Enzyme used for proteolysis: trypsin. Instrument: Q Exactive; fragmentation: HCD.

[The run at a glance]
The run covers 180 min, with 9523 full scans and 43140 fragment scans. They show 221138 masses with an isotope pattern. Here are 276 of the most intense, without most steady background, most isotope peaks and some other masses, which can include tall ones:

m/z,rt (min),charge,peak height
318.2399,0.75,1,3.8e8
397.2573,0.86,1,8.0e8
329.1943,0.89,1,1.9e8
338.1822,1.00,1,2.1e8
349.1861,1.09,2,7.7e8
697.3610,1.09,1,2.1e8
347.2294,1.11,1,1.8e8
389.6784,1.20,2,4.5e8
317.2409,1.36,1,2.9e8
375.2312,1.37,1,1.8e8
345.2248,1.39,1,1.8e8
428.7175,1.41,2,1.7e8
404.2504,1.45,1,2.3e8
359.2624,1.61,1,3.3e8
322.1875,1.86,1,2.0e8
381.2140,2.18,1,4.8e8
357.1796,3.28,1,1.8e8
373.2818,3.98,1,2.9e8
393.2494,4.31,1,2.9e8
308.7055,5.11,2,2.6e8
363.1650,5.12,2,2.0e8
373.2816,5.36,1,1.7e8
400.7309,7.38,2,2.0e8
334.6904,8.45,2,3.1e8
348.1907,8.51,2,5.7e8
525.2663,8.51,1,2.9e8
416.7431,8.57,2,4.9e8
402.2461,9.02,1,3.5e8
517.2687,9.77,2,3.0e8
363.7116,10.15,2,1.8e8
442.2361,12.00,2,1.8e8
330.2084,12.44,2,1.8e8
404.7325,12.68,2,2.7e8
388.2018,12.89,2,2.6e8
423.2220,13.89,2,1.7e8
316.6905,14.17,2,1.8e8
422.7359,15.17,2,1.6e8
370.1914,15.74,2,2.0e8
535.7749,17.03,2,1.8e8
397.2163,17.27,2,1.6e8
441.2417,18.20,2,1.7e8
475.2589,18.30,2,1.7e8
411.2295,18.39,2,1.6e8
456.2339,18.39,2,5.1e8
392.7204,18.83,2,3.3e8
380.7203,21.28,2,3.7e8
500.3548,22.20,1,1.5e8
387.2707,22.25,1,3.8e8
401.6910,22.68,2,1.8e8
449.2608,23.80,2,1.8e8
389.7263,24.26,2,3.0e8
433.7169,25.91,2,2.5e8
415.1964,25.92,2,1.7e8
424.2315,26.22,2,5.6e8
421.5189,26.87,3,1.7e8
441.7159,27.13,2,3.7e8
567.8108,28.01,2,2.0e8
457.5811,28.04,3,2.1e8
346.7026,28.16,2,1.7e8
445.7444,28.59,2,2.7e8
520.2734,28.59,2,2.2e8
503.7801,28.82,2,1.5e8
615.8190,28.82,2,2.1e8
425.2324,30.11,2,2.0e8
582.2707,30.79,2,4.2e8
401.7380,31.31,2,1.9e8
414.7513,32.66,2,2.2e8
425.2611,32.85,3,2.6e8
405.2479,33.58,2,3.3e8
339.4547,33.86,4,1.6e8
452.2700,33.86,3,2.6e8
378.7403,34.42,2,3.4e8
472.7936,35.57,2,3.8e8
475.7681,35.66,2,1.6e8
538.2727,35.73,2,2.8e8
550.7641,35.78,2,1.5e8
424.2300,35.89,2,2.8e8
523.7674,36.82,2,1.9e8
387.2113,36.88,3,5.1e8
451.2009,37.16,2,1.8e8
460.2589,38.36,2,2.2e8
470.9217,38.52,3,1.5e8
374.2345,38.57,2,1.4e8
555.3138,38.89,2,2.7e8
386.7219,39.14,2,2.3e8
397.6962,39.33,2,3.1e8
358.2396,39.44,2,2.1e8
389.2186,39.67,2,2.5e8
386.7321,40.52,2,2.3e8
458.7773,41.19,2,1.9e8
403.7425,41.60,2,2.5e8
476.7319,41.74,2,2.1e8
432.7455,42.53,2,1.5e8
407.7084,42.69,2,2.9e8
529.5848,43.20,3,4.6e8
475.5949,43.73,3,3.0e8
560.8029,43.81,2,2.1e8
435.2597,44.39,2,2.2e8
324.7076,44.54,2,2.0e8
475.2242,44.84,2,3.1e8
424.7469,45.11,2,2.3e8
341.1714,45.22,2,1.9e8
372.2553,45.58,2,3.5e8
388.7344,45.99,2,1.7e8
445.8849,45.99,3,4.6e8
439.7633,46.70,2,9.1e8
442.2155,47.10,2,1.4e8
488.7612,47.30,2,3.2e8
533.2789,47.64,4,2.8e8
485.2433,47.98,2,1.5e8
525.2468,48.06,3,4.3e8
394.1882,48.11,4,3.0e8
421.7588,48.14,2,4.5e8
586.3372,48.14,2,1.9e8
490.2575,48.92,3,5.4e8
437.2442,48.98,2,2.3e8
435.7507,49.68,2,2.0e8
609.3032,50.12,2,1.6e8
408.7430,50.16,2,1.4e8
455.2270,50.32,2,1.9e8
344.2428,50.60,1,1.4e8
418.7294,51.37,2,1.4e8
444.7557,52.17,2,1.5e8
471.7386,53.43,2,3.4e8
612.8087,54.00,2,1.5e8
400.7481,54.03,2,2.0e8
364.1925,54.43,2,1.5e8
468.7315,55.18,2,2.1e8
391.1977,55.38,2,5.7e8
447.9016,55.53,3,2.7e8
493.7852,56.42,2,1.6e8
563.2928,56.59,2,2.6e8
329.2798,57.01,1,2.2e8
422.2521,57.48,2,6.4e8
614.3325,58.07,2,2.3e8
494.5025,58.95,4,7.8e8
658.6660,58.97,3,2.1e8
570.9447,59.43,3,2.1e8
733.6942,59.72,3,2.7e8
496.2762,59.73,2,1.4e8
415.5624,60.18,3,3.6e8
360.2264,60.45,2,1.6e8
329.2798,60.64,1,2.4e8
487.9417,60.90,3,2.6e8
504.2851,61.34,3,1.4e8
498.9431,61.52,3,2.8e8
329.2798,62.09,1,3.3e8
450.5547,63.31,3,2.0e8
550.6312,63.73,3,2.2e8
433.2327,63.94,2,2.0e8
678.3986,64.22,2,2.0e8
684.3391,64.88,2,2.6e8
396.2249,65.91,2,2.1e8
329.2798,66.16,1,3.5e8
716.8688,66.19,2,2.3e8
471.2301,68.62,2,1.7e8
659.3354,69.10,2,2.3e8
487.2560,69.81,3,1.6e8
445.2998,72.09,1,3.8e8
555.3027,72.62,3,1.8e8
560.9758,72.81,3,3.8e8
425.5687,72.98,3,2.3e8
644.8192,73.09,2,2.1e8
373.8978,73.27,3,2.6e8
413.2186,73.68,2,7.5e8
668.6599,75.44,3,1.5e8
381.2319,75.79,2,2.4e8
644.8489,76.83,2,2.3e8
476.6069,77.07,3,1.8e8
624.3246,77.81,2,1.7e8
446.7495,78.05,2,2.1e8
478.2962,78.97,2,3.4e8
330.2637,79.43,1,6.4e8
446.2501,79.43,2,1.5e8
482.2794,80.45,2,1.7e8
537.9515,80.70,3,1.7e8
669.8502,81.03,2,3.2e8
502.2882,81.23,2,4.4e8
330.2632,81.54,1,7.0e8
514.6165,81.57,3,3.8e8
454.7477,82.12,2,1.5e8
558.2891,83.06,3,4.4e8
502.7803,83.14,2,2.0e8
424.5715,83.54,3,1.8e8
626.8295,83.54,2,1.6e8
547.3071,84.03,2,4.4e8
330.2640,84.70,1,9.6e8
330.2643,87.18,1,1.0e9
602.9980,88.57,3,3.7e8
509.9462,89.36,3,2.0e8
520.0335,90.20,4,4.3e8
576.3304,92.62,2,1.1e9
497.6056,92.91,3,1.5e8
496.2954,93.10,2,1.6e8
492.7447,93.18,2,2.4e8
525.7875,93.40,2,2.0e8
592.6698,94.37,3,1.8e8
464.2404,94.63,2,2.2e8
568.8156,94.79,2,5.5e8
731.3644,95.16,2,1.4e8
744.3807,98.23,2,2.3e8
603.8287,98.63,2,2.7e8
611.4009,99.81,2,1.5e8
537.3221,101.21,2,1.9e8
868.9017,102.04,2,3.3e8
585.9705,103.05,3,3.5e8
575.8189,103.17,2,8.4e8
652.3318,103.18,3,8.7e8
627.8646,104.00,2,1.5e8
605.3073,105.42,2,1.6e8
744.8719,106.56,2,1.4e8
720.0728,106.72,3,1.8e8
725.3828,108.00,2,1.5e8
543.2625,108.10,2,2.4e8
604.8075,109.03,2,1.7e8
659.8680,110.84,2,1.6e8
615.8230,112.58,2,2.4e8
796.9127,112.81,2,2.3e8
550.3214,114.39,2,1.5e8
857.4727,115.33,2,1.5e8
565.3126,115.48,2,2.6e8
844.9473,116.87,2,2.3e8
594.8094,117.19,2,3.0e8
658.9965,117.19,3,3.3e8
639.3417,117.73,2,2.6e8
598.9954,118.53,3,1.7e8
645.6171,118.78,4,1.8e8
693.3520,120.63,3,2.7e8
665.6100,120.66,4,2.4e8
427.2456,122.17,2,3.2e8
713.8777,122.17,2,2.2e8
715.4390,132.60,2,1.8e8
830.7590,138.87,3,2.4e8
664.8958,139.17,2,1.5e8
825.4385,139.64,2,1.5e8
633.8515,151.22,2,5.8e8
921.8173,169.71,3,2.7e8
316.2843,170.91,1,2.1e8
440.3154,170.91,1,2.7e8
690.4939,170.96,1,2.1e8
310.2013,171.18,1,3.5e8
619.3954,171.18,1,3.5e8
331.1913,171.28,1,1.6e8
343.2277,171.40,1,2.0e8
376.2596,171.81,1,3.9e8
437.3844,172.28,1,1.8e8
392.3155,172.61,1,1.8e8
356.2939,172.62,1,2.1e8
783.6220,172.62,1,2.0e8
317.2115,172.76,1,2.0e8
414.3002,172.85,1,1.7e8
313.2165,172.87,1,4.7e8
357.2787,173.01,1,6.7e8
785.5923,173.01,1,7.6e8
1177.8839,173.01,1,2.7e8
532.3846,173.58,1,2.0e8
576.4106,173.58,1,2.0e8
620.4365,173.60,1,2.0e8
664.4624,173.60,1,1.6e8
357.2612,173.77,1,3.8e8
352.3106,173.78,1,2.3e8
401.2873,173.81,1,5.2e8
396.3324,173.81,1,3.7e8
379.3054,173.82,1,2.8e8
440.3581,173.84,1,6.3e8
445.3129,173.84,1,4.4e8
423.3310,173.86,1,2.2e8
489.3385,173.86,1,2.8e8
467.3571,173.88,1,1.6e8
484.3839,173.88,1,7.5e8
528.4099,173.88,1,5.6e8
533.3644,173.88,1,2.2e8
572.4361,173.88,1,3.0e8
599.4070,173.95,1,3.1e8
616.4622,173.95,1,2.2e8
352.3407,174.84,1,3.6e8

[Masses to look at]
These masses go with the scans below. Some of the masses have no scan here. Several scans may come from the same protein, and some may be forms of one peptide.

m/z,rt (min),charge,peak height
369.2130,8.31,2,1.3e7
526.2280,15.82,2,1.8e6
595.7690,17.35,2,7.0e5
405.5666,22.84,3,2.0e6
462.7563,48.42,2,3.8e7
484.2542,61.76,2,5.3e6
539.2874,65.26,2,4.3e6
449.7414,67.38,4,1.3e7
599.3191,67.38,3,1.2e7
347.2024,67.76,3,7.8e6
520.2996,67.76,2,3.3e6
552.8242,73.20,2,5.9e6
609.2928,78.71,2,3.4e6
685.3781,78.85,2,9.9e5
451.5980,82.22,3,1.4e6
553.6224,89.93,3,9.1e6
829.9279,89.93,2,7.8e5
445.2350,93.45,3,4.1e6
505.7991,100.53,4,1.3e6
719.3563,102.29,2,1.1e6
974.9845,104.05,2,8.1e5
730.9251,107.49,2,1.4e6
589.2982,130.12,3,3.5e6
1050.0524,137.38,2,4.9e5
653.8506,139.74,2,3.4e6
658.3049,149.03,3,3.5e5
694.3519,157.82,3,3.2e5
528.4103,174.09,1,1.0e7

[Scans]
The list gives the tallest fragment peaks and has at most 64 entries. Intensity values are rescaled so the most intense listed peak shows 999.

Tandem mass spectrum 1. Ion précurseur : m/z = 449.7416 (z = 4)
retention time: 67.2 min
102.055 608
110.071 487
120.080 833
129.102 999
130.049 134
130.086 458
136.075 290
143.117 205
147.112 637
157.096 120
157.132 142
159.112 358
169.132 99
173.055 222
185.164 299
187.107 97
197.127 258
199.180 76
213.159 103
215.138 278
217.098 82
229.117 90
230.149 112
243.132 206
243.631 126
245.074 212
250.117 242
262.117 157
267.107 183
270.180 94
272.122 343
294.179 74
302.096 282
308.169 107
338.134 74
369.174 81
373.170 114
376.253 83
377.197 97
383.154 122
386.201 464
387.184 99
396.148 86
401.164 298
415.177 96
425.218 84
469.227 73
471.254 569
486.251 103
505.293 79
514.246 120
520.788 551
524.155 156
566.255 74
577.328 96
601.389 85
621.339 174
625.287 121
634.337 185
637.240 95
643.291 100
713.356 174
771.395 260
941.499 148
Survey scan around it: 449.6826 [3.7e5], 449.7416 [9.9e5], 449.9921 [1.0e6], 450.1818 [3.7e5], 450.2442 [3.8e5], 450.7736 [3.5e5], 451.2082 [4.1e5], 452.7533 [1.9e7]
Peptide call: VGDEIEIVGIHEETKK (0.99)
Assignments:
a2+: 129.102
y1+: 147.112
imm E: 102.055
y8++: 471.254
y9++: 520.788
imm H: 110.071
y6++: 386.201
y1-NH3+: 130.086
b3+: 272.122
IV-CO internal: 185.164
b4+: 401.164
GDE internal: 302.096
EI-CO internal: 215.138
y6+: 771.395
GD internal: 173.055
DE internal: 245.074
EI internal: 243.132
y5+: 634.337
HE internal: 267.107
y8+: 941.499
b4-H2O+: 383.154
b2+: 157.096
b5+: 514.246
a4+: 373.170
TK internal: 230.149
GIH internal: 308.169
a5+: 486.251
IV internal: 213.159
b6+: 643.291
y6-H2O++: 377.197
GDEI internal: 415.177
y10++: 577.328
IVG internal: 270.180
HEE internal: 396.148
y3+: 376.253
y4+: 505.293

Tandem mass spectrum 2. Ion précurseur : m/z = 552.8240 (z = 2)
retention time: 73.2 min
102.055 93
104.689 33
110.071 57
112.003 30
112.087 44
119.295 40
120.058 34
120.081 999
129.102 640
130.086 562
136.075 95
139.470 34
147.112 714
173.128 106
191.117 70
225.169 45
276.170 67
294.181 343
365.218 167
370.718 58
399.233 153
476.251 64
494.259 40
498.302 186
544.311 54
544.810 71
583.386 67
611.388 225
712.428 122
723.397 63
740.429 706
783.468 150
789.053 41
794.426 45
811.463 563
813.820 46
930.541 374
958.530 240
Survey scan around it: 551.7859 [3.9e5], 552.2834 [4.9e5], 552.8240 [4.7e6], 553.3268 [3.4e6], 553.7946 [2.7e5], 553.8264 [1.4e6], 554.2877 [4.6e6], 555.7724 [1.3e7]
Peptide call: RLEVIEAFK (0.99)
Assignments:
imm F: 120.081
y1+: 147.112
b6+: 740.429
y1-H2O+: 129.102
b7+: 811.463
y1-NH3+: 130.086
a8+: 930.541
y2+: 294.181
b8+: 958.530
b5+: 611.388
b4+: 498.302
y3+: 365.218
b3+: 399.233
a7+: 783.468
imm E: 102.055
p-NH3++ 13C: 544.810
y2-H2O+: 276.170
y4-H2O+: 476.251
b6-NH3+: 723.397
b6++: 370.718
p-NH3++: 544.311
imm R-NH3: 112.087
y4+: 494.259

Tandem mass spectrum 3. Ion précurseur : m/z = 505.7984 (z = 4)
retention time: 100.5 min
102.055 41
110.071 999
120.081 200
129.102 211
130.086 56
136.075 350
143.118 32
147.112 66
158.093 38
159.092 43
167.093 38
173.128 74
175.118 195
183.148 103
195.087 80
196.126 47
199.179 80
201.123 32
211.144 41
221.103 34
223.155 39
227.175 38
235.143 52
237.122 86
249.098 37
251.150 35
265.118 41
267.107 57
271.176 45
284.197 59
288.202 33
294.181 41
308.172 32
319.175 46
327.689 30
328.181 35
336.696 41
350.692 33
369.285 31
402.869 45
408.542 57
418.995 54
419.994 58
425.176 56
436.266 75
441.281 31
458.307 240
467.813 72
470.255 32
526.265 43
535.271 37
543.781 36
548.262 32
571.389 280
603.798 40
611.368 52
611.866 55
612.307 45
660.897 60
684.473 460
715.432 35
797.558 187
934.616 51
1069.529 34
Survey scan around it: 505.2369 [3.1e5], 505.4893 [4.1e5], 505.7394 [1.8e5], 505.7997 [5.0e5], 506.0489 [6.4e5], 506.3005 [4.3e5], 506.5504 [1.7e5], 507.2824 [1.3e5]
Peptide call: KLGHTYVGTEHILLGLIR (0.99)
Assignments:
imm H: 110.071
y6+: 684.473
imm Y: 136.075
y5+: 571.389
y4+: 458.307
y1+: 175.118
y7+: 797.558
TY-CO internal: 237.122
GH internal: 195.087
IL-CO internal: 199.179
b4+: 436.266
y8++: 467.813
y12++: 660.897
LLG internal: 284.197
b11+++: 408.542
EH internal: 267.107
GTEH internal: 425.176
y11++ 13C: 611.866
y11++: 611.368
y8+: 934.616
b11++: 612.307
y2-NH3+: 271.176
TY internal: 265.118
imm E: 102.055
b11-NH3++: 603.798
HI-CO internal: 223.155
IL internal: 227.175
GH-CO internal: 167.093
y1-NH3+: 158.093
EH-H2O internal: 249.098
b10-NH3++: 535.271
b10++: 543.781
HI internal: 251.150
b10-NH3+: 1069.529
b6++: 350.692
y2+: 288.202
LGH internal: 308.172
b9-H2O++: 470.255
y4-NH3+: 441.281

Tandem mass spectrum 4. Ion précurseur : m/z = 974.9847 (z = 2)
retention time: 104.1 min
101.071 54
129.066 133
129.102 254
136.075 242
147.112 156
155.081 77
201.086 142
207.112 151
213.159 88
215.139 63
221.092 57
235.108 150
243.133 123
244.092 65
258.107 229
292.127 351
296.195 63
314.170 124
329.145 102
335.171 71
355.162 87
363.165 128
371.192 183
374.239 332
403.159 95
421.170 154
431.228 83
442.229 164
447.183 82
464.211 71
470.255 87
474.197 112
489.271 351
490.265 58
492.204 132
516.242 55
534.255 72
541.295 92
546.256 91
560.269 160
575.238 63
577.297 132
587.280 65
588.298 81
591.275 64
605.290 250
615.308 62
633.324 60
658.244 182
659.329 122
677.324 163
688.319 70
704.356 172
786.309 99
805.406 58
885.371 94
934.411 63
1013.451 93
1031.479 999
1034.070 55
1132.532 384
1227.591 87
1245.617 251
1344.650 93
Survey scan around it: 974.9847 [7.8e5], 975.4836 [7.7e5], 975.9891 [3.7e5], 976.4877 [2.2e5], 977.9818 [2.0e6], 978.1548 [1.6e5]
Peptide call: AYGAELVLTPGAEGMN[Deamidated]GAVK (0.98)
Assignments:
y11+: 1031.479
y12+: 1132.532
b3+: 292.127
y5+: 489.271
y4+: 374.239
y1-H2O+: 129.102
y13+: 1245.617
b6+: 605.290
imm Y: 136.075
GAE internal: 258.107
GAEL internal: 371.192
b7+: 704.356
y7+: 677.324
y1+: 147.112
YGAE internal: 421.170
a2+: 207.112
b2+: 235.108
AE internal: 201.086
GA internal: 129.066
b5+: 492.204
a6+: 577.297
b4+: 363.165
AEL internal: 314.170
EL internal: 243.133
b5-H2O+: 474.197
LV internal: 213.159
y13-H2O+: 1227.591
PGAE internal: 355.162
PG internal: 155.081
a5+: 464.211
a4+: 335.171
N[Deamidated]GA internal: 244.092
b6-H2O+: 587.280
LT internal: 215.139
y10+: 934.411
YG internal: 221.092
y11++: 516.242
GA-CO internal: 101.071

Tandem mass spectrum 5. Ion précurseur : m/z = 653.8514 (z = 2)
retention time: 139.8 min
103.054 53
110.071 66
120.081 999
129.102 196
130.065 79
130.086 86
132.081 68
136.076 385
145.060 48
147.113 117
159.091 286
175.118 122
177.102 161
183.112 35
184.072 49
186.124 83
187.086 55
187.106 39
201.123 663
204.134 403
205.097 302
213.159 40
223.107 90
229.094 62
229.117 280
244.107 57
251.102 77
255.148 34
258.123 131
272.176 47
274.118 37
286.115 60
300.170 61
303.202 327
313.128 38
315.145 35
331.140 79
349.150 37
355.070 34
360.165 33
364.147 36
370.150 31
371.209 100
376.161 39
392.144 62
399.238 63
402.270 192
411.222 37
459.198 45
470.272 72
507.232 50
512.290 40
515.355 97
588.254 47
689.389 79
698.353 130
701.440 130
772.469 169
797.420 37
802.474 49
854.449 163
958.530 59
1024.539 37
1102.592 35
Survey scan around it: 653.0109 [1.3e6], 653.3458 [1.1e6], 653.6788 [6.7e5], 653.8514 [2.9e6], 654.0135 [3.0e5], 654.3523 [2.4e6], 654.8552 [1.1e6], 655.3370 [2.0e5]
Peptide call: FGSGWAWLVVGK (0.99)
Assignments:
imm F: 120.081
y2+: 204.134
y3+: 303.202
b2+: 205.097
imm W: 159.091
y1-H2O+: 129.102
y4+: 402.270
y7+: 772.469
a2+: 177.102
WA internal: 258.123
y1+: 147.113
AWL internal: 371.209
y5+: 515.355
y1-NH3+: 130.086
y2-H2O+: 186.124
b4-H2O+: 331.140
AWLV internal: 470.272
WLV internal: 399.238
WL internal: 300.170
GW internal: 244.107
b2-H2O+: 187.086
GS internal: 145.060
b6-H2O+: 588.254
WL-CO internal: 272.176
LV internal: 213.159
y2-NH3+: 187.106
b4+: 349.150
b3-H2O+: 274.118
GWA internal: 315.145
y10+: 1102.592

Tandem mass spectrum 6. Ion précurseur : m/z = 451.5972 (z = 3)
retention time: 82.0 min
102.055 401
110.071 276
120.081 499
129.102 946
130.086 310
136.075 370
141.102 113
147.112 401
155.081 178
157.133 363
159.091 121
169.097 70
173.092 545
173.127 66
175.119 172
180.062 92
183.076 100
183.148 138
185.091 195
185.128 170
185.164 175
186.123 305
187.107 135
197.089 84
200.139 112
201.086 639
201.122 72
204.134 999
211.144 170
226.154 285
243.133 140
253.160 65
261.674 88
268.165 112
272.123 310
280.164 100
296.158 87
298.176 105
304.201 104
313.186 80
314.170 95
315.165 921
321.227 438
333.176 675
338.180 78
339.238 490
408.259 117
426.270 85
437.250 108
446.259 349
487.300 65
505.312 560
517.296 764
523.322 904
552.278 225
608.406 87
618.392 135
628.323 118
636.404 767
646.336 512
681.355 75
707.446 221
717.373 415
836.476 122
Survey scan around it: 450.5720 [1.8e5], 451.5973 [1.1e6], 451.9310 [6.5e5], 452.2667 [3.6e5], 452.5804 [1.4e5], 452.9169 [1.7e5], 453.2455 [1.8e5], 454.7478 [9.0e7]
Peptide call: KPLPSIAEAIEGK (0.99)
Assignments:
y2+: 204.134
y1-H2O+: 129.102
y3-H2O+: 315.165
b5+: 523.322
b6+: 636.404
y5+: 517.296
y3+: 333.176
AE internal: 201.086
b5-H2O+: 505.312
AE-CO internal: 173.092
y6+: 646.336
b3+: 339.238
b3-H2O+: 321.227
y7+: 717.373
imm E: 102.055
y1+: 147.112
IA-CO internal: 157.133
y4+: 446.259
y1-NH3+: 130.086
AEA internal: 272.123
y2-H2O+: 186.123
b2+: 226.154
b7+: 707.446
PS internal: 185.091
PL internal: 211.144
IA internal: 185.128
IE internal: 243.133
PL-CO internal: 183.148
b6-H2O+: 618.392
y2-NH3+: 187.107
y6-H2O+: 628.323
LPS internal: 298.176
LPS-H2O internal: 280.164
AE-H2O internal: 183.076
IAE internal: 314.170
IAE-H2O internal: 296.158
SI internal: 201.122
SI-CO internal: 173.127
b5-H2O++: 253.160

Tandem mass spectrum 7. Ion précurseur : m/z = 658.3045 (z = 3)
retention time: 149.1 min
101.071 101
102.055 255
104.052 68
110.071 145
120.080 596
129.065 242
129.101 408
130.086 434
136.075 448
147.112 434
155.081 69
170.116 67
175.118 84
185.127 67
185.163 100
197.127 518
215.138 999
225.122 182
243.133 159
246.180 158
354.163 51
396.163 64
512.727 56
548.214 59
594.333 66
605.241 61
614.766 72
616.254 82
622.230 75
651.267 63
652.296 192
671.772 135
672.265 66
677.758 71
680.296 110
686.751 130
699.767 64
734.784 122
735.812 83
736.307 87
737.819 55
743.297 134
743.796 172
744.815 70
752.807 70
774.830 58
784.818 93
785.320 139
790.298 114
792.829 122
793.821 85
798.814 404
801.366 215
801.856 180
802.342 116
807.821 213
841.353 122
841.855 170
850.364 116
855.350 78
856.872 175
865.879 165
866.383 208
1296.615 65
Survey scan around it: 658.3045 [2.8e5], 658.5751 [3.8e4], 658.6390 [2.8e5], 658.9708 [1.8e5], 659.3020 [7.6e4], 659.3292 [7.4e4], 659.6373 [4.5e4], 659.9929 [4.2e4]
Peptide call: EIELENAFENMGAQLVK with a calcium ion in place of two protons (+37.947 Da); the site is not settled (0.40)
Assignments:
a2+: 215.138
imm F: 120.080
y1+: 147.112
y1-NH3+: 130.086
y1-H2O+: 129.101
a1+: 102.055
GA internal: 129.065
y14++: 801.366
y15++ 13C: 866.383
p-H2O+++: 652.296
b2-H2O+: 225.122
y15-H2O++: 856.872
y15++: 865.879
b2+: 243.133
y2+: 246.180
y12++: 680.296
imm Q: 101.071
y13-NH3++: 736.307
y13-H2O++: 735.812
y11-NH3++: 614.766
y13++: 744.815
imm M: 104.052
b3-H2O+: 354.163

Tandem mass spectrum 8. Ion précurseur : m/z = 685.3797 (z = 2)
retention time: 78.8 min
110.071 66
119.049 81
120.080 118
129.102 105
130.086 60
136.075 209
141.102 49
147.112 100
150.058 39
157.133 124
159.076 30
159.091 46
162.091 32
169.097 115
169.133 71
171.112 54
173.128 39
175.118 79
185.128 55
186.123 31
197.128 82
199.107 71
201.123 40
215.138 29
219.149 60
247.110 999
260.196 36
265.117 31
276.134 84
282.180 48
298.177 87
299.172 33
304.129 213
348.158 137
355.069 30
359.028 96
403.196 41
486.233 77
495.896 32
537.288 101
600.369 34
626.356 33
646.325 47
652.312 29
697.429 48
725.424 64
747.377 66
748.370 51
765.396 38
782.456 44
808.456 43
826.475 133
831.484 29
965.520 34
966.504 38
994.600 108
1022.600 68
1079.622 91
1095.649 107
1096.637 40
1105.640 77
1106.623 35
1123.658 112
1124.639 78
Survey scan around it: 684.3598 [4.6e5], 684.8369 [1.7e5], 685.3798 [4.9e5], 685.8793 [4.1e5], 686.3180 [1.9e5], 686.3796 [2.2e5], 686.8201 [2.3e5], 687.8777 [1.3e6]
Peptide call: VREQLVTPVTPM (0.99)
Assignments:
y2+: 247.110
y3+: 348.158
b7+: 826.475
b10+: 1123.658
a9+: 994.600
a10+: 1095.649
VTP internal: 298.177
b10-H2O+: 1105.640
b9+: 1022.600
b6+: 725.424
a6+: 697.429
b7-H2O+: 808.456
y1+: 150.058
b10-NH3+: 1106.623
b5+: 626.356

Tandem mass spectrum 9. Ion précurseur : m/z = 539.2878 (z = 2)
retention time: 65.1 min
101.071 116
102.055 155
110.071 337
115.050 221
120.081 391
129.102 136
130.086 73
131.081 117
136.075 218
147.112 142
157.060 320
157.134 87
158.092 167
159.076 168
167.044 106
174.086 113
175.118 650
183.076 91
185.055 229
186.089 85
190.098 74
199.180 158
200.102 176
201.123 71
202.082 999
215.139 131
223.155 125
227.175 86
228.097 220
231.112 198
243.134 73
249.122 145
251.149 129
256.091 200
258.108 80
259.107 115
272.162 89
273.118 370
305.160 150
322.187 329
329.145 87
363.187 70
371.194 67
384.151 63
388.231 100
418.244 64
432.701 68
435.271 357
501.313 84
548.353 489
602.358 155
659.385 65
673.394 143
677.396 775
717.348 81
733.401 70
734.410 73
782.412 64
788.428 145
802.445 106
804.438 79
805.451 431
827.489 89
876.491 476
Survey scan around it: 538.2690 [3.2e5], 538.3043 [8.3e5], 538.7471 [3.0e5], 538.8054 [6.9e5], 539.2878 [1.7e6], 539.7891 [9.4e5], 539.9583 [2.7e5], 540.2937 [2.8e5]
Peptide call: SNAQEIIFR (0.99)
Assignments:
b2+: 202.082
y5+: 677.396
y1+: 175.118
y4+: 548.353
y7+: 876.491
y6+: 805.451
imm F: 120.081
b3+: 273.118
y3+: 435.271
y2+: 322.187
b2-NH3+: 185.055
b3-NH3+: 256.091
AQ internal: 200.102
y1-NH3+: 158.092
II-CO internal: 199.180
imm E: 102.055
y2-NH3+: 305.160
y6-NH3+: 788.428
EI-CO internal: 215.139
imm Q: 101.071
a2+: 174.086
AQE internal: 329.145
II internal: 227.175
QE internal: 258.108
EI internal: 243.134
QEI internal: 371.194
y5-H2O+: 659.385
y3-NH3+: 418.244
b4-NH3+: 384.151

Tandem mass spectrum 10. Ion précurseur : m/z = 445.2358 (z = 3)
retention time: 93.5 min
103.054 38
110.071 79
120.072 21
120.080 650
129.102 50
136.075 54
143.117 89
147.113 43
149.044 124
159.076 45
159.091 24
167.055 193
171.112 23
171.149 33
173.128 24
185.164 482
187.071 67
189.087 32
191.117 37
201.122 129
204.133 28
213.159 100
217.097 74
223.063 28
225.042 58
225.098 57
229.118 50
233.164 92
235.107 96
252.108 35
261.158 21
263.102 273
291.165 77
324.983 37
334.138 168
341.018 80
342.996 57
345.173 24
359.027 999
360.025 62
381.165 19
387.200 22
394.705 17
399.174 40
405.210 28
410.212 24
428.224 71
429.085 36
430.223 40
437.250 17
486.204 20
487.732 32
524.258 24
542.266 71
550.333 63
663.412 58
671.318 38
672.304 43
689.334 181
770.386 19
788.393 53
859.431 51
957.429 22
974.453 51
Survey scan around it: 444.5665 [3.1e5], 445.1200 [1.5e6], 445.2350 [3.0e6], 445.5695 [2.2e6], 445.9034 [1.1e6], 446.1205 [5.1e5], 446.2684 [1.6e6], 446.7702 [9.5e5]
Peptide call: VLFDAVFNHSGK (0.99)
Assignments:
imm F: 120.080
a2+: 185.164
y6+: 689.334
FDA internal: 334.138
b2+: 213.159
imm H: 110.071
y3+: 291.165
y4+: 428.224
y5+: 542.266
y7+: 788.393
y8+: 859.431
y9+: 974.453
y1-H2O+: 129.102
y6-NH3+: 672.304
y1+: 147.113
y8++: 430.223
FNH internal: 399.174
y6-H2O+: 671.318
y9++: 487.732
y2+: 204.133
y6++: 345.173
y4-H2O+: 410.212
y5-H2O+: 524.258
y9-NH3+: 957.429
FNHS internal: 486.204
y7-H2O+: 770.386
y7++: 394.705

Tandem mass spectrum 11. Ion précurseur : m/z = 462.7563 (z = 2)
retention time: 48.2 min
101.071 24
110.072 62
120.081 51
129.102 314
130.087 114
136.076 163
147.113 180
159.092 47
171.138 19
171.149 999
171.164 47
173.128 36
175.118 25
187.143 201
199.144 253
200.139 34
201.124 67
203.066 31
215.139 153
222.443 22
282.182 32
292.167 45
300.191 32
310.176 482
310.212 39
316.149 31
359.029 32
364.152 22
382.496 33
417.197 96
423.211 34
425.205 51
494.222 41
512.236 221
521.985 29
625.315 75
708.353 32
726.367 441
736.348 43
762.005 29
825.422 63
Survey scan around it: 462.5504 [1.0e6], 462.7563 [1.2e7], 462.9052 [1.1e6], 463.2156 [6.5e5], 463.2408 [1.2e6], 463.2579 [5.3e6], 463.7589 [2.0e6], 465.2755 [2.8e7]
Peptide call: VVTLSDYK (0.99)
Assignments:
a2+: 171.149
y2+: 310.176
y6+: 726.367
y1-H2O+: 129.102
b2+: 199.144
y4+: 512.236
TL-CO internal: 187.143
y1+: 147.113
imm Y: 136.076
TL internal: 215.139
y1-NH3+: 130.087
TLSD internal: 417.197
y5+: 625.315
VT internal: 201.124
y3+: 425.205
y2-H2O+: 292.167
y4-H2O+: 494.222
VT-CO internal: 173.128
y6-H2O+: 708.353
b3-H2O+: 282.182
b3+: 300.191
SD internal: 203.066
LSD internal: 316.149

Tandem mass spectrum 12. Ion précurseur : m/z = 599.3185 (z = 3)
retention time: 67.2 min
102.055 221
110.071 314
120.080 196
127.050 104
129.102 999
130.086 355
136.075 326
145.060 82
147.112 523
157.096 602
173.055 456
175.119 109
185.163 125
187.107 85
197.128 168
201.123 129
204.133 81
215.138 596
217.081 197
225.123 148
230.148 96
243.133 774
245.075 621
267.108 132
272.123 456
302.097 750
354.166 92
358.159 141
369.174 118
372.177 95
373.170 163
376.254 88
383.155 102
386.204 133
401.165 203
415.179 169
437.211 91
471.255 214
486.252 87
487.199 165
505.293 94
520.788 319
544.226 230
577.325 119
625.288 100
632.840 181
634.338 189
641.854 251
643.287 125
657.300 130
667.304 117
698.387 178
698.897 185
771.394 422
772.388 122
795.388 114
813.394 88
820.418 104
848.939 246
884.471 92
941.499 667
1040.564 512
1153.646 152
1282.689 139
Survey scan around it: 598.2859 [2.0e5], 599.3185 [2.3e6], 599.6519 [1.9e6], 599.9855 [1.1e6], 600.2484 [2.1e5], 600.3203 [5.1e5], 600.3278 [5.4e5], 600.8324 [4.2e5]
The same neutral mass as scan 1, at another charge and at about the same time. The peaks in common include scan 1's y4+, y5+, y6+, y6++, y8+, y8++, y9++ and y10++.
Peptide call: VGDEIEIVGIHEETKK (0.99)
Assignments:
a2+: 129.102
EI internal: 243.133
GDE internal: 302.097
y8+: 941.499
DE internal: 245.075
b2+: 157.096
EI-CO internal: 215.138
y1+: 147.112
y9+: 1040.564
b3+: 272.123
GD internal: 173.055
y6+: 771.394
y1-NH3+: 130.086
y9++: 520.788
imm H: 110.071
y11++: 641.854
y15++: 848.939
imm E: 102.055
y8++: 471.255
b4+: 401.165
DE-CO internal: 217.081
y5+: 634.338
y11-H2O++: 632.840
y12++: 698.387
GDEI internal: 415.179
DEIE internal: 487.199
a4+: 373.170
y10+: 1153.646
EI-H2O internal: 225.123
DEI internal: 358.159
y11+: 1282.689
y6++: 386.204
HE internal: 267.108
b6+: 643.287
y10++: 577.325
y14++: 820.418
b4-H2O+: 383.155
b6-H2O+: 625.288
TK internal: 230.148
EIE internal: 372.177
y4+: 505.293
y7+: 884.471
EIE-H2O internal: 354.166
GIHE internal: 437.211
y3+: 376.254
GD-CO internal: 145.060

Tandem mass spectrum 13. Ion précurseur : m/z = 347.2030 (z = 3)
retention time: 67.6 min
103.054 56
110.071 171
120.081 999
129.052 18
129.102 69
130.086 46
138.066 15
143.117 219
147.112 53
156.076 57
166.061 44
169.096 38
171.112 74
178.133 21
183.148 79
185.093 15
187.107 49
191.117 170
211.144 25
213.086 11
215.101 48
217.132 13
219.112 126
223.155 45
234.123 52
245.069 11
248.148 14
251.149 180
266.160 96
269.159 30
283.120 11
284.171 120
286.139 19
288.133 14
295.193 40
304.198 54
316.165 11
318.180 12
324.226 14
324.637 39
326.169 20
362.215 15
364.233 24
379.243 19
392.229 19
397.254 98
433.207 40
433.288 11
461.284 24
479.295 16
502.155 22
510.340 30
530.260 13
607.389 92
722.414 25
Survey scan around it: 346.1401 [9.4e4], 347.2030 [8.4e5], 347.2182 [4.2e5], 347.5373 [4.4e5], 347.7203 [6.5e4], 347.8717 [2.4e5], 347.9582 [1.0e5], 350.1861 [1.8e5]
Peptide call: FAVDPILHK (0.99)
Assignments:
imm F: 120.081
AV-CO internal: 143.117
LH internal: 251.149
imm H: 110.071
a2+: 191.117
b2+: 219.112
y2+: 284.171
y3+: 397.254
y2-H2O+: 266.160
y5+: 607.389
PI-CO internal: 183.148
AV internal: 171.112
y1-H2O+: 129.102
y5++: 304.198
y1+: 147.112
VD-CO internal: 187.107
VD internal: 215.101
y1-NH3+: 130.086
LH-CO internal: 223.155
b4+: 433.207
y4+: 510.340
PI internal: 211.144
y6+: 722.414
PILH internal: 461.284
ILH internal: 364.233
DPI internal: 326.169
AVD internal: 286.139
y3-H2O+: 379.243
DP-CO internal: 185.093
PIL internal: 324.226
b5+: 530.260
b3+: 318.180
DP internal: 213.086

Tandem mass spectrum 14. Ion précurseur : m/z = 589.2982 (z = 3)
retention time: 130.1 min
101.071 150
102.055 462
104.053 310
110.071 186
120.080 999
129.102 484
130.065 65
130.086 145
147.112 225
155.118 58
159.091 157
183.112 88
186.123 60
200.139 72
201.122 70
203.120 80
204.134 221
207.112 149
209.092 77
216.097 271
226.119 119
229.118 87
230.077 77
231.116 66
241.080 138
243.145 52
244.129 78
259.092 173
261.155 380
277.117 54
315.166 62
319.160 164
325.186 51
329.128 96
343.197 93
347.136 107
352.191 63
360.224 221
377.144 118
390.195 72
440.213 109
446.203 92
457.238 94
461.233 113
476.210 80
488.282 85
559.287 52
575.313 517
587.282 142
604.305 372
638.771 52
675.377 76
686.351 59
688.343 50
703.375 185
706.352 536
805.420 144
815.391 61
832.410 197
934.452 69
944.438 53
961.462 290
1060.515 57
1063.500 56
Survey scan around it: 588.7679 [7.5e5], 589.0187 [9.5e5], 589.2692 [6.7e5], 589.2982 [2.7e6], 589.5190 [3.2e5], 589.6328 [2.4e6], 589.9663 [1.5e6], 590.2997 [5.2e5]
Peptide call: KVDNFVEEVMSQVNK (0.99)
Assignments:
imm F: 120.080
y6+: 706.352
y5+: 575.313
y1-H2O+: 129.102
imm E: 102.055
y2+: 261.155
b5+: 604.305
imm M: 104.053
b8+: 961.462
SQ internal: 216.097
y1+: 147.112
y3+: 360.224
b7+: 832.410
b6+: 703.375
EE internal: 259.092
imm Q: 101.071
y1-NH3+: 130.086
y7+: 805.420
b5-NH3+: 587.282
EE-H2O internal: 241.080
DNF internal: 377.144
b4-NH3+: 440.213
MSQ internal: 347.136
MSQ-H2O internal: 329.128
b4+: 457.238
b3+: 343.197
VMSQ internal: 446.203
VE internal: 229.118
y4+: 488.282
VM-CO internal: 203.120
VDNF internal: 476.210
y2-NH3+: 244.129
DN internal: 230.077
a6+: 675.377
VE-CO internal: 201.122
VM internal: 231.116
b6++: 352.191
SQV internal: 315.166
b7-NH3+: 815.391
b6-NH3+: 686.351
y9+: 1063.500
b8-NH3+: 944.438
y2-H2O+: 243.145
b3-H2O+: 325.186
y6-H2O+: 688.343

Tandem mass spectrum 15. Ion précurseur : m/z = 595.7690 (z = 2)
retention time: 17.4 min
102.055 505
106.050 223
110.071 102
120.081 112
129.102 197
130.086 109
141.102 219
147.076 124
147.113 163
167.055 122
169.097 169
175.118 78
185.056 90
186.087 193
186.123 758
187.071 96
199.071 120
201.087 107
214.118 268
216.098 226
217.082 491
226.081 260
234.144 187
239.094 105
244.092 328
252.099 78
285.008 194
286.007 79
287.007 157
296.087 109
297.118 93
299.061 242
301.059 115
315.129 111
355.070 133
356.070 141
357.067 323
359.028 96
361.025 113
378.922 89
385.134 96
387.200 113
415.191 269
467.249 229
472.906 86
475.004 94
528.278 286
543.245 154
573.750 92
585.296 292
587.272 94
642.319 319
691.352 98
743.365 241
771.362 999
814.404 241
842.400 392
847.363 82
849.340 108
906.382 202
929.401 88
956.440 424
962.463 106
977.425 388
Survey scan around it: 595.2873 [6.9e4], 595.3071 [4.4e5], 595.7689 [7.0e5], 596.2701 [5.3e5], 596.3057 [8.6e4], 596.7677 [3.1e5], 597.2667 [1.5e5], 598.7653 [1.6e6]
Peptide call: REELGGEANES (0.99)
Assignments:
b7+: 771.362
imm E: 102.055
y2-H2O+: 217.082
b9+: 956.440
b8+: 842.400
GGE internal: 244.092
b6+: 642.319
b5+: 585.296
b4+: 528.278
b3+: 415.191
GGE-H2O internal: 226.081
a7+: 743.365
a8+: 814.404
y1+: 106.050
b10++: 543.245
a3+: 387.200
EAN internal: 315.129
EAN-H2O internal: 297.118

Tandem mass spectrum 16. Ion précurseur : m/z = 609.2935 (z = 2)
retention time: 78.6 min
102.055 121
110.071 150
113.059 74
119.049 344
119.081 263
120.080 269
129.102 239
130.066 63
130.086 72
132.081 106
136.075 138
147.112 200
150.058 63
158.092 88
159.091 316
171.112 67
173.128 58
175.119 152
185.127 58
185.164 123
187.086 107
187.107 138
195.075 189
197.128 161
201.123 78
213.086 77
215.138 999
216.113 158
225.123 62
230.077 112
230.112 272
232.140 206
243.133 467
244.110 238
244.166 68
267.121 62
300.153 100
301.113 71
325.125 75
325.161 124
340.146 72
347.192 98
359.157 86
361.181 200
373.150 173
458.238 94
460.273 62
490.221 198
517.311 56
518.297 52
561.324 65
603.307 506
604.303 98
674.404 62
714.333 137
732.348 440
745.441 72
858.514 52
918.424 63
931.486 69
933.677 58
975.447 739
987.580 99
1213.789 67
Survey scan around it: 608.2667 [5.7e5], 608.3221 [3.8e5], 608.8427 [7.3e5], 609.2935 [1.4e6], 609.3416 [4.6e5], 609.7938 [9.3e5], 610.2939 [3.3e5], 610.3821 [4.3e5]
Peptide call: LEGWELEEGR (0.99)
Assignments:
a2+: 215.138
y8+: 975.447
y5+: 603.307
b2+: 243.133
y6+: 732.348
imm W: 159.091
y2+: 232.140
y3+: 361.181
y4+: 490.221
EGW internal: 373.150
y1+: 175.119
y6-H2O+: 714.333
imm E: 102.055
b3+: 300.153
y1-NH3+: 158.092
y7+: 918.424
b2-H2O+: 225.123

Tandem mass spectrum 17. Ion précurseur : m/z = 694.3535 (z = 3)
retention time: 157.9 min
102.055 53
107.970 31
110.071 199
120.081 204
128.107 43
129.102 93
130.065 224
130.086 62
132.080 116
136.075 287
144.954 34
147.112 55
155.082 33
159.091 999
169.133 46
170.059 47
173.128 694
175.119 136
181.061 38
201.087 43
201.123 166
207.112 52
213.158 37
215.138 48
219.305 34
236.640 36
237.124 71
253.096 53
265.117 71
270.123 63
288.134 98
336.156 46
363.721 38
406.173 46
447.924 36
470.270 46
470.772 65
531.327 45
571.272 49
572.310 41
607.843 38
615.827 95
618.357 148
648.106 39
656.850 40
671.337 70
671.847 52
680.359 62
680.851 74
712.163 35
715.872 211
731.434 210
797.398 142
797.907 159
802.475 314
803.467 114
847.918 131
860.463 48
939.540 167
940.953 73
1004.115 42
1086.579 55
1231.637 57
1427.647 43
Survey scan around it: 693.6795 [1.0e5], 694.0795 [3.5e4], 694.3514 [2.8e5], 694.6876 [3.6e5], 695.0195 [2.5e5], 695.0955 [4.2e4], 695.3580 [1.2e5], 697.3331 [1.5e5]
Peptide call: SLWTYAESGFHALSSAVVR (0.99)
Assignments:
imm W: 159.091
a2+: 173.128
y8+: 802.475
imm Y: 136.075
y14++: 715.872
y7+: 731.434
imm F: 120.081
imm H: 110.071
y9+: 939.540
b2+: 201.123
y15++ 13C: 797.907
y6+: 618.357
y15++: 797.398
y1+: 175.119
y16++: 847.918
WT internal: 288.134
y12++: 615.827
y17++: 940.953
TY internal: 265.117
TY-CO internal: 237.124
y13-H2O++: 671.337
WT-H2O internal: 270.123
y13++: 680.359
imm E: 102.055
y13-NH3++: 671.847
y9++: 470.270
TYA internal: 336.156
y5+: 531.327
AE internal: 201.087
y11++: 572.310

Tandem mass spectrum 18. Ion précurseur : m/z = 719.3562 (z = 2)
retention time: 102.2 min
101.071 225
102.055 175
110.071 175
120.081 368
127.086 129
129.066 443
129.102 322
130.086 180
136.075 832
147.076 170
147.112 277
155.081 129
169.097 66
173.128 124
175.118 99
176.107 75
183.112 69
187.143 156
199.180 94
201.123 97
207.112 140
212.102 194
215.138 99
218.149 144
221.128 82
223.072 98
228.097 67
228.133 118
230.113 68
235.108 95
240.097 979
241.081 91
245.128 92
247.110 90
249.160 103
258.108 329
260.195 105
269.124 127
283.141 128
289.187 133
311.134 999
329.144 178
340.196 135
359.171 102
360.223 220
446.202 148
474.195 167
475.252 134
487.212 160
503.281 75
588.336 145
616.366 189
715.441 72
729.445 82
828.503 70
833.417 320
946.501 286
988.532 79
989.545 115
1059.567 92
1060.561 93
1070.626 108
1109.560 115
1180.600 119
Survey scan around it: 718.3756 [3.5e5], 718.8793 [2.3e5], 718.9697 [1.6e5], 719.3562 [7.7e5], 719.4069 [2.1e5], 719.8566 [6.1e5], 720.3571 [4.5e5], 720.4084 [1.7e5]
Peptide call: EQAYLNMLDAAAK (0.99)
Assignments:
b3-H2O+: 311.134
b2-H2O+: 240.097
imm Y: 136.075
b2+: 258.108
y1-H2O+: 129.102
y8+: 833.417
y9+: 946.501
y1+: 147.112
imm Q: 101.071
y4+: 360.223
y1-NH3+: 130.086
b3+: 329.144
a1+: 102.055
b4-H2O+: 474.195
y6+: 588.336
y2+: 218.149
AY-CO internal: 207.112
y5+: 475.252
y3+: 289.187
y11+: 1180.600
LN internal: 228.133
y10+: 1109.560
LNM internal: 359.171
y2-NH3+: 201.123
AY internal: 235.108
b2-NH3+: 241.081
a2+: 230.113

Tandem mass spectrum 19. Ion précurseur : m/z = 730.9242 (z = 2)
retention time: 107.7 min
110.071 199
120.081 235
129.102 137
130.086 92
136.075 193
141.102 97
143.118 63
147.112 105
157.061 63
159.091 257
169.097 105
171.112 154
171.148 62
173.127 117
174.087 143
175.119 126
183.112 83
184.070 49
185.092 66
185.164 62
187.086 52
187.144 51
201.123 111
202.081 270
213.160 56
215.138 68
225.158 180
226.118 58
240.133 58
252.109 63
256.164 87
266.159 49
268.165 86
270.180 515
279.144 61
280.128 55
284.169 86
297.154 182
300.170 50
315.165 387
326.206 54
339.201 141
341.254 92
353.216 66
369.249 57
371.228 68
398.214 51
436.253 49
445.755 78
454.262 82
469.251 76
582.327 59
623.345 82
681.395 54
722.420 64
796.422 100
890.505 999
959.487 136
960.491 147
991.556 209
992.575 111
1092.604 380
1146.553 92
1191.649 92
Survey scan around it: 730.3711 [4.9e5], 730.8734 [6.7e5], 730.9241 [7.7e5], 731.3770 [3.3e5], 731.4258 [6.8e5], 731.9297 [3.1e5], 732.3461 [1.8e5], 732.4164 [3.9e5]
Peptide call: LGVVTTPAVAYLTR (0.99)
Assignments:
y8+: 890.505
b3+: 270.180
y10+: 1092.604
y9+: 991.556
imm Y: 136.075
b2+: 171.112
PAVA internal: 339.201
y1+: 175.119
a4+: 341.254
GVV internal: 256.164
PAV internal: 268.165
y5+: 623.345
y8++: 445.755
y6+: 722.420
a2+: 143.118
b4+: 369.249

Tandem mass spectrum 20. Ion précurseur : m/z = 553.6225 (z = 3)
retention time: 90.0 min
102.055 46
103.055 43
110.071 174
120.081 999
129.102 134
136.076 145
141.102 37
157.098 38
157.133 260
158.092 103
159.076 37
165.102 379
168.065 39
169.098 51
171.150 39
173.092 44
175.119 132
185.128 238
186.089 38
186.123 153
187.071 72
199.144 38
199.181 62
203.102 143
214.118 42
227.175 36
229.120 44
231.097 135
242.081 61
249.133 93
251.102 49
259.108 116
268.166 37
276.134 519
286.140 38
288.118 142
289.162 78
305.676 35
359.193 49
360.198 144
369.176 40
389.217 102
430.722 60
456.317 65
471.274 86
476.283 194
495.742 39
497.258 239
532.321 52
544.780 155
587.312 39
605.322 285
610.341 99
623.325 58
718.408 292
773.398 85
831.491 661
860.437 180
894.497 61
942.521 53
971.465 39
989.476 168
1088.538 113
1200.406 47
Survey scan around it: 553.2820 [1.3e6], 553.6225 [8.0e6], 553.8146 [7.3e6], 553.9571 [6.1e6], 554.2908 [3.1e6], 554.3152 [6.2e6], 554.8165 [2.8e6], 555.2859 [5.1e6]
Peptide call: IATEGVVESYIHAGGR (0.99)
Assignments:
a2+: 157.133
y5+: 497.258
b2+: 185.128
y8+: 860.437
imm H: 110.071
y9+: 989.476
y10++: 544.780
imm Y: 136.076
y4+: 360.198
TEG internal: 288.118
y1+: 175.119
y10+: 1088.538
y1-NH3+: 158.092
y6+: 610.341
y5++: 249.133
y7+: 773.398
y3+: 289.162
y8++: 430.722
imm E: 102.055
y9-H2O+: 971.465
AGG internal: 186.089
EGV internal: 286.140
b3-H2O+: 268.166
y6++: 305.676

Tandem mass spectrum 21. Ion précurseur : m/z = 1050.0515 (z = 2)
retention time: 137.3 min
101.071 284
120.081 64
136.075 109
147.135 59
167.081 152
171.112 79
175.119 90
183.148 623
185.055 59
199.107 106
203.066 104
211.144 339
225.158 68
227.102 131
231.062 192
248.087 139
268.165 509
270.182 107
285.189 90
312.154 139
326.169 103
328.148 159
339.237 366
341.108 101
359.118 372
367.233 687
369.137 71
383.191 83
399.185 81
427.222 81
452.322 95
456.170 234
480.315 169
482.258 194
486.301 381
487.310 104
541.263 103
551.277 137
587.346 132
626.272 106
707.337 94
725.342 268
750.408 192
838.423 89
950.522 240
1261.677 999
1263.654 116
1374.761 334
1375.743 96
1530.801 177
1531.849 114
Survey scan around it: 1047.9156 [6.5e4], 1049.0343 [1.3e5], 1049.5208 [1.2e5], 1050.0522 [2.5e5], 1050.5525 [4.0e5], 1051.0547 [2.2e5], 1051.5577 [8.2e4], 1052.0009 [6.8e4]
Peptide call: DDQPIGVIPVDSIYTPITR (0.99)
Assignments:
y11+: 1261.677
PIGV internal: 367.233
PI-CO internal: 183.148
PIG internal: 268.165
y4+: 486.301
b3+: 359.118
PI internal: 211.144
y12+: 1374.761
imm Q: 101.071
b7+: 725.342
y8+: 950.522
b4+: 456.170
b2+: 231.062
y6+: 750.408
PIGVI internal: 480.315
PVD internal: 312.154
y5+: 587.346
imm Y: 136.075
IGV internal: 270.182
b6+: 626.272
TP internal: 199.107
a2+: 203.066
b3-H2O+: 341.108
b7-H2O+: 707.337
y1+: 175.119
b8+: 838.423
PVDS internal: 399.185
IG internal: 171.112

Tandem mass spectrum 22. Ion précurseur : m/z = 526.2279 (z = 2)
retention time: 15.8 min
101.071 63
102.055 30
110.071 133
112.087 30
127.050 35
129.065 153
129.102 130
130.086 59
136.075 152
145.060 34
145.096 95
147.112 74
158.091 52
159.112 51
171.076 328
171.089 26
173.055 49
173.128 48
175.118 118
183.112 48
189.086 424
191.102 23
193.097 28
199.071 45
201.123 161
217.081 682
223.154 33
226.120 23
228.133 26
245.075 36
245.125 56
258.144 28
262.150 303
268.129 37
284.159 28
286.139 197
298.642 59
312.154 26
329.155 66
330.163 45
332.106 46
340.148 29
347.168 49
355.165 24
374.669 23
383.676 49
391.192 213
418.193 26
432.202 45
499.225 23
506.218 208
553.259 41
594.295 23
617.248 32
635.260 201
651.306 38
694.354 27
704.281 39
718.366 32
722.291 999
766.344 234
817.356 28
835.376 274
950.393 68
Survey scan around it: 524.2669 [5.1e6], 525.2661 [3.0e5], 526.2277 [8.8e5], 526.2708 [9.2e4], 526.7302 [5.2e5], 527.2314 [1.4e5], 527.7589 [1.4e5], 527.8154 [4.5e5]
Peptide call: TDISEDESR (0.99)
Assignments:
y6+: 722.291
b2+: 217.081
a2+: 189.086
y2+: 262.150
y7+: 835.376
y3+: 391.192
y4+: 506.218
y5+: 635.260
IS internal: 201.123
y1+: 175.118
y8+: 950.393
y2-NH3+: 245.125
y1-NH3+: 158.091
IS-CO internal: 173.128
IS-H2O internal: 183.112
SED internal: 332.106
b3+: 330.163
b2-H2O+: 199.071
y6-H2O+: 704.281
ED internal: 245.075
y5-H2O+: 617.248
imm R-NH3: 112.087
imm E: 102.055
y7++: 418.193
b3-H2O+: 312.154

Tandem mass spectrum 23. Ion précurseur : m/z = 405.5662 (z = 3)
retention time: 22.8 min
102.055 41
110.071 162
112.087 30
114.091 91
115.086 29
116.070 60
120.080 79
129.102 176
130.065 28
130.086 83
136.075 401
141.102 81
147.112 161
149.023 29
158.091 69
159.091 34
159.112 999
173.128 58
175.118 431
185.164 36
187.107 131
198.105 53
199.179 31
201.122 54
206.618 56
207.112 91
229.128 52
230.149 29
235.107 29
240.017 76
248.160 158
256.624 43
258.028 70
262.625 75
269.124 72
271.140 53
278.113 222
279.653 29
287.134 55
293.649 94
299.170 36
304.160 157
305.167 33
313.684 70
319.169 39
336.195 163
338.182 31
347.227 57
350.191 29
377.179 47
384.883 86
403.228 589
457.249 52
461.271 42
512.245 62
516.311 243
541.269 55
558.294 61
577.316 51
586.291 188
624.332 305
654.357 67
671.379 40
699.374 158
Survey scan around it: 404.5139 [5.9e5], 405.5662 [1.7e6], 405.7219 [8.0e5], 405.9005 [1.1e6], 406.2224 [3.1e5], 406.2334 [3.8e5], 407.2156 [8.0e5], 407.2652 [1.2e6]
Peptide call: KNE[Methyl]AELIVER (0.75); or KNEAE[Methyl]LIVER (0.10)
Assignments for the leading candidate:
y3+: 403.228
y1+: 175.118
y4+: 516.311
b5+: 586.291
b6+: 699.374
y2+: 304.160
b5++: 293.649
y1-NH3+: 158.091
a5+: 558.294
y2-NH3+: 287.134
b4+: 457.249
b4++: 229.128
imm E: 102.055
a6+: 671.379
imm R-NH3: 112.087
b6++: 350.191

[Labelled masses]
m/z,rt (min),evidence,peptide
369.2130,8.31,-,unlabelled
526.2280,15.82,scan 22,TDISEDESR
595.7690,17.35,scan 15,REELGGEANES
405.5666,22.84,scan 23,KNE[Methyl]AELIVER (site uncertain)
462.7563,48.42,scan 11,VVTLSDYK
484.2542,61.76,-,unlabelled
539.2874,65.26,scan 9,SNAQEIIFR
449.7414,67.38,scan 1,VGDEIEIVGIHEETKK
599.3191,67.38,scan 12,VGDEIEIVGIHEETKK
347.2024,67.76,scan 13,FAVDPILHK
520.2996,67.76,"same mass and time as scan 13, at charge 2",FAVDPILHK
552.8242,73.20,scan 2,RLEVIEAFK
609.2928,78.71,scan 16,LEGWELEEGR
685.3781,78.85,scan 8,VREQLVTPVTPM
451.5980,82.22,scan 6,KPLPSIAEAIEGK
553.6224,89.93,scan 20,IATEGVVESYIHAGGR
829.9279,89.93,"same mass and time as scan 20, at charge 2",IATEGVVESYIHAGGR
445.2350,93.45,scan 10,VLFDAVFNHSGK
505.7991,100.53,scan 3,KLGHTYVGTEHILLGLIR
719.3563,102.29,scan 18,EQAYLNMLDAAAK
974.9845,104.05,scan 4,AYGAELVLTPGAEGMN[Deamidated]GAVK
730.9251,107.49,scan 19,LGVVTTPAVAYLTR
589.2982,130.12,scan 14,KVDNFVEEVMSQVNK
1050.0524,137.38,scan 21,DDQPIGVIPVDSIYTPITR
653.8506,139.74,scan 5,FGSGWAWLVVGK
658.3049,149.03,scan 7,EIELENAFENMGAQLVK + a calcium ion in place of two protons (+37.947 Da) (site open) (only a guess)
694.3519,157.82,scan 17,SLWTYAESGFHALSSAVVR
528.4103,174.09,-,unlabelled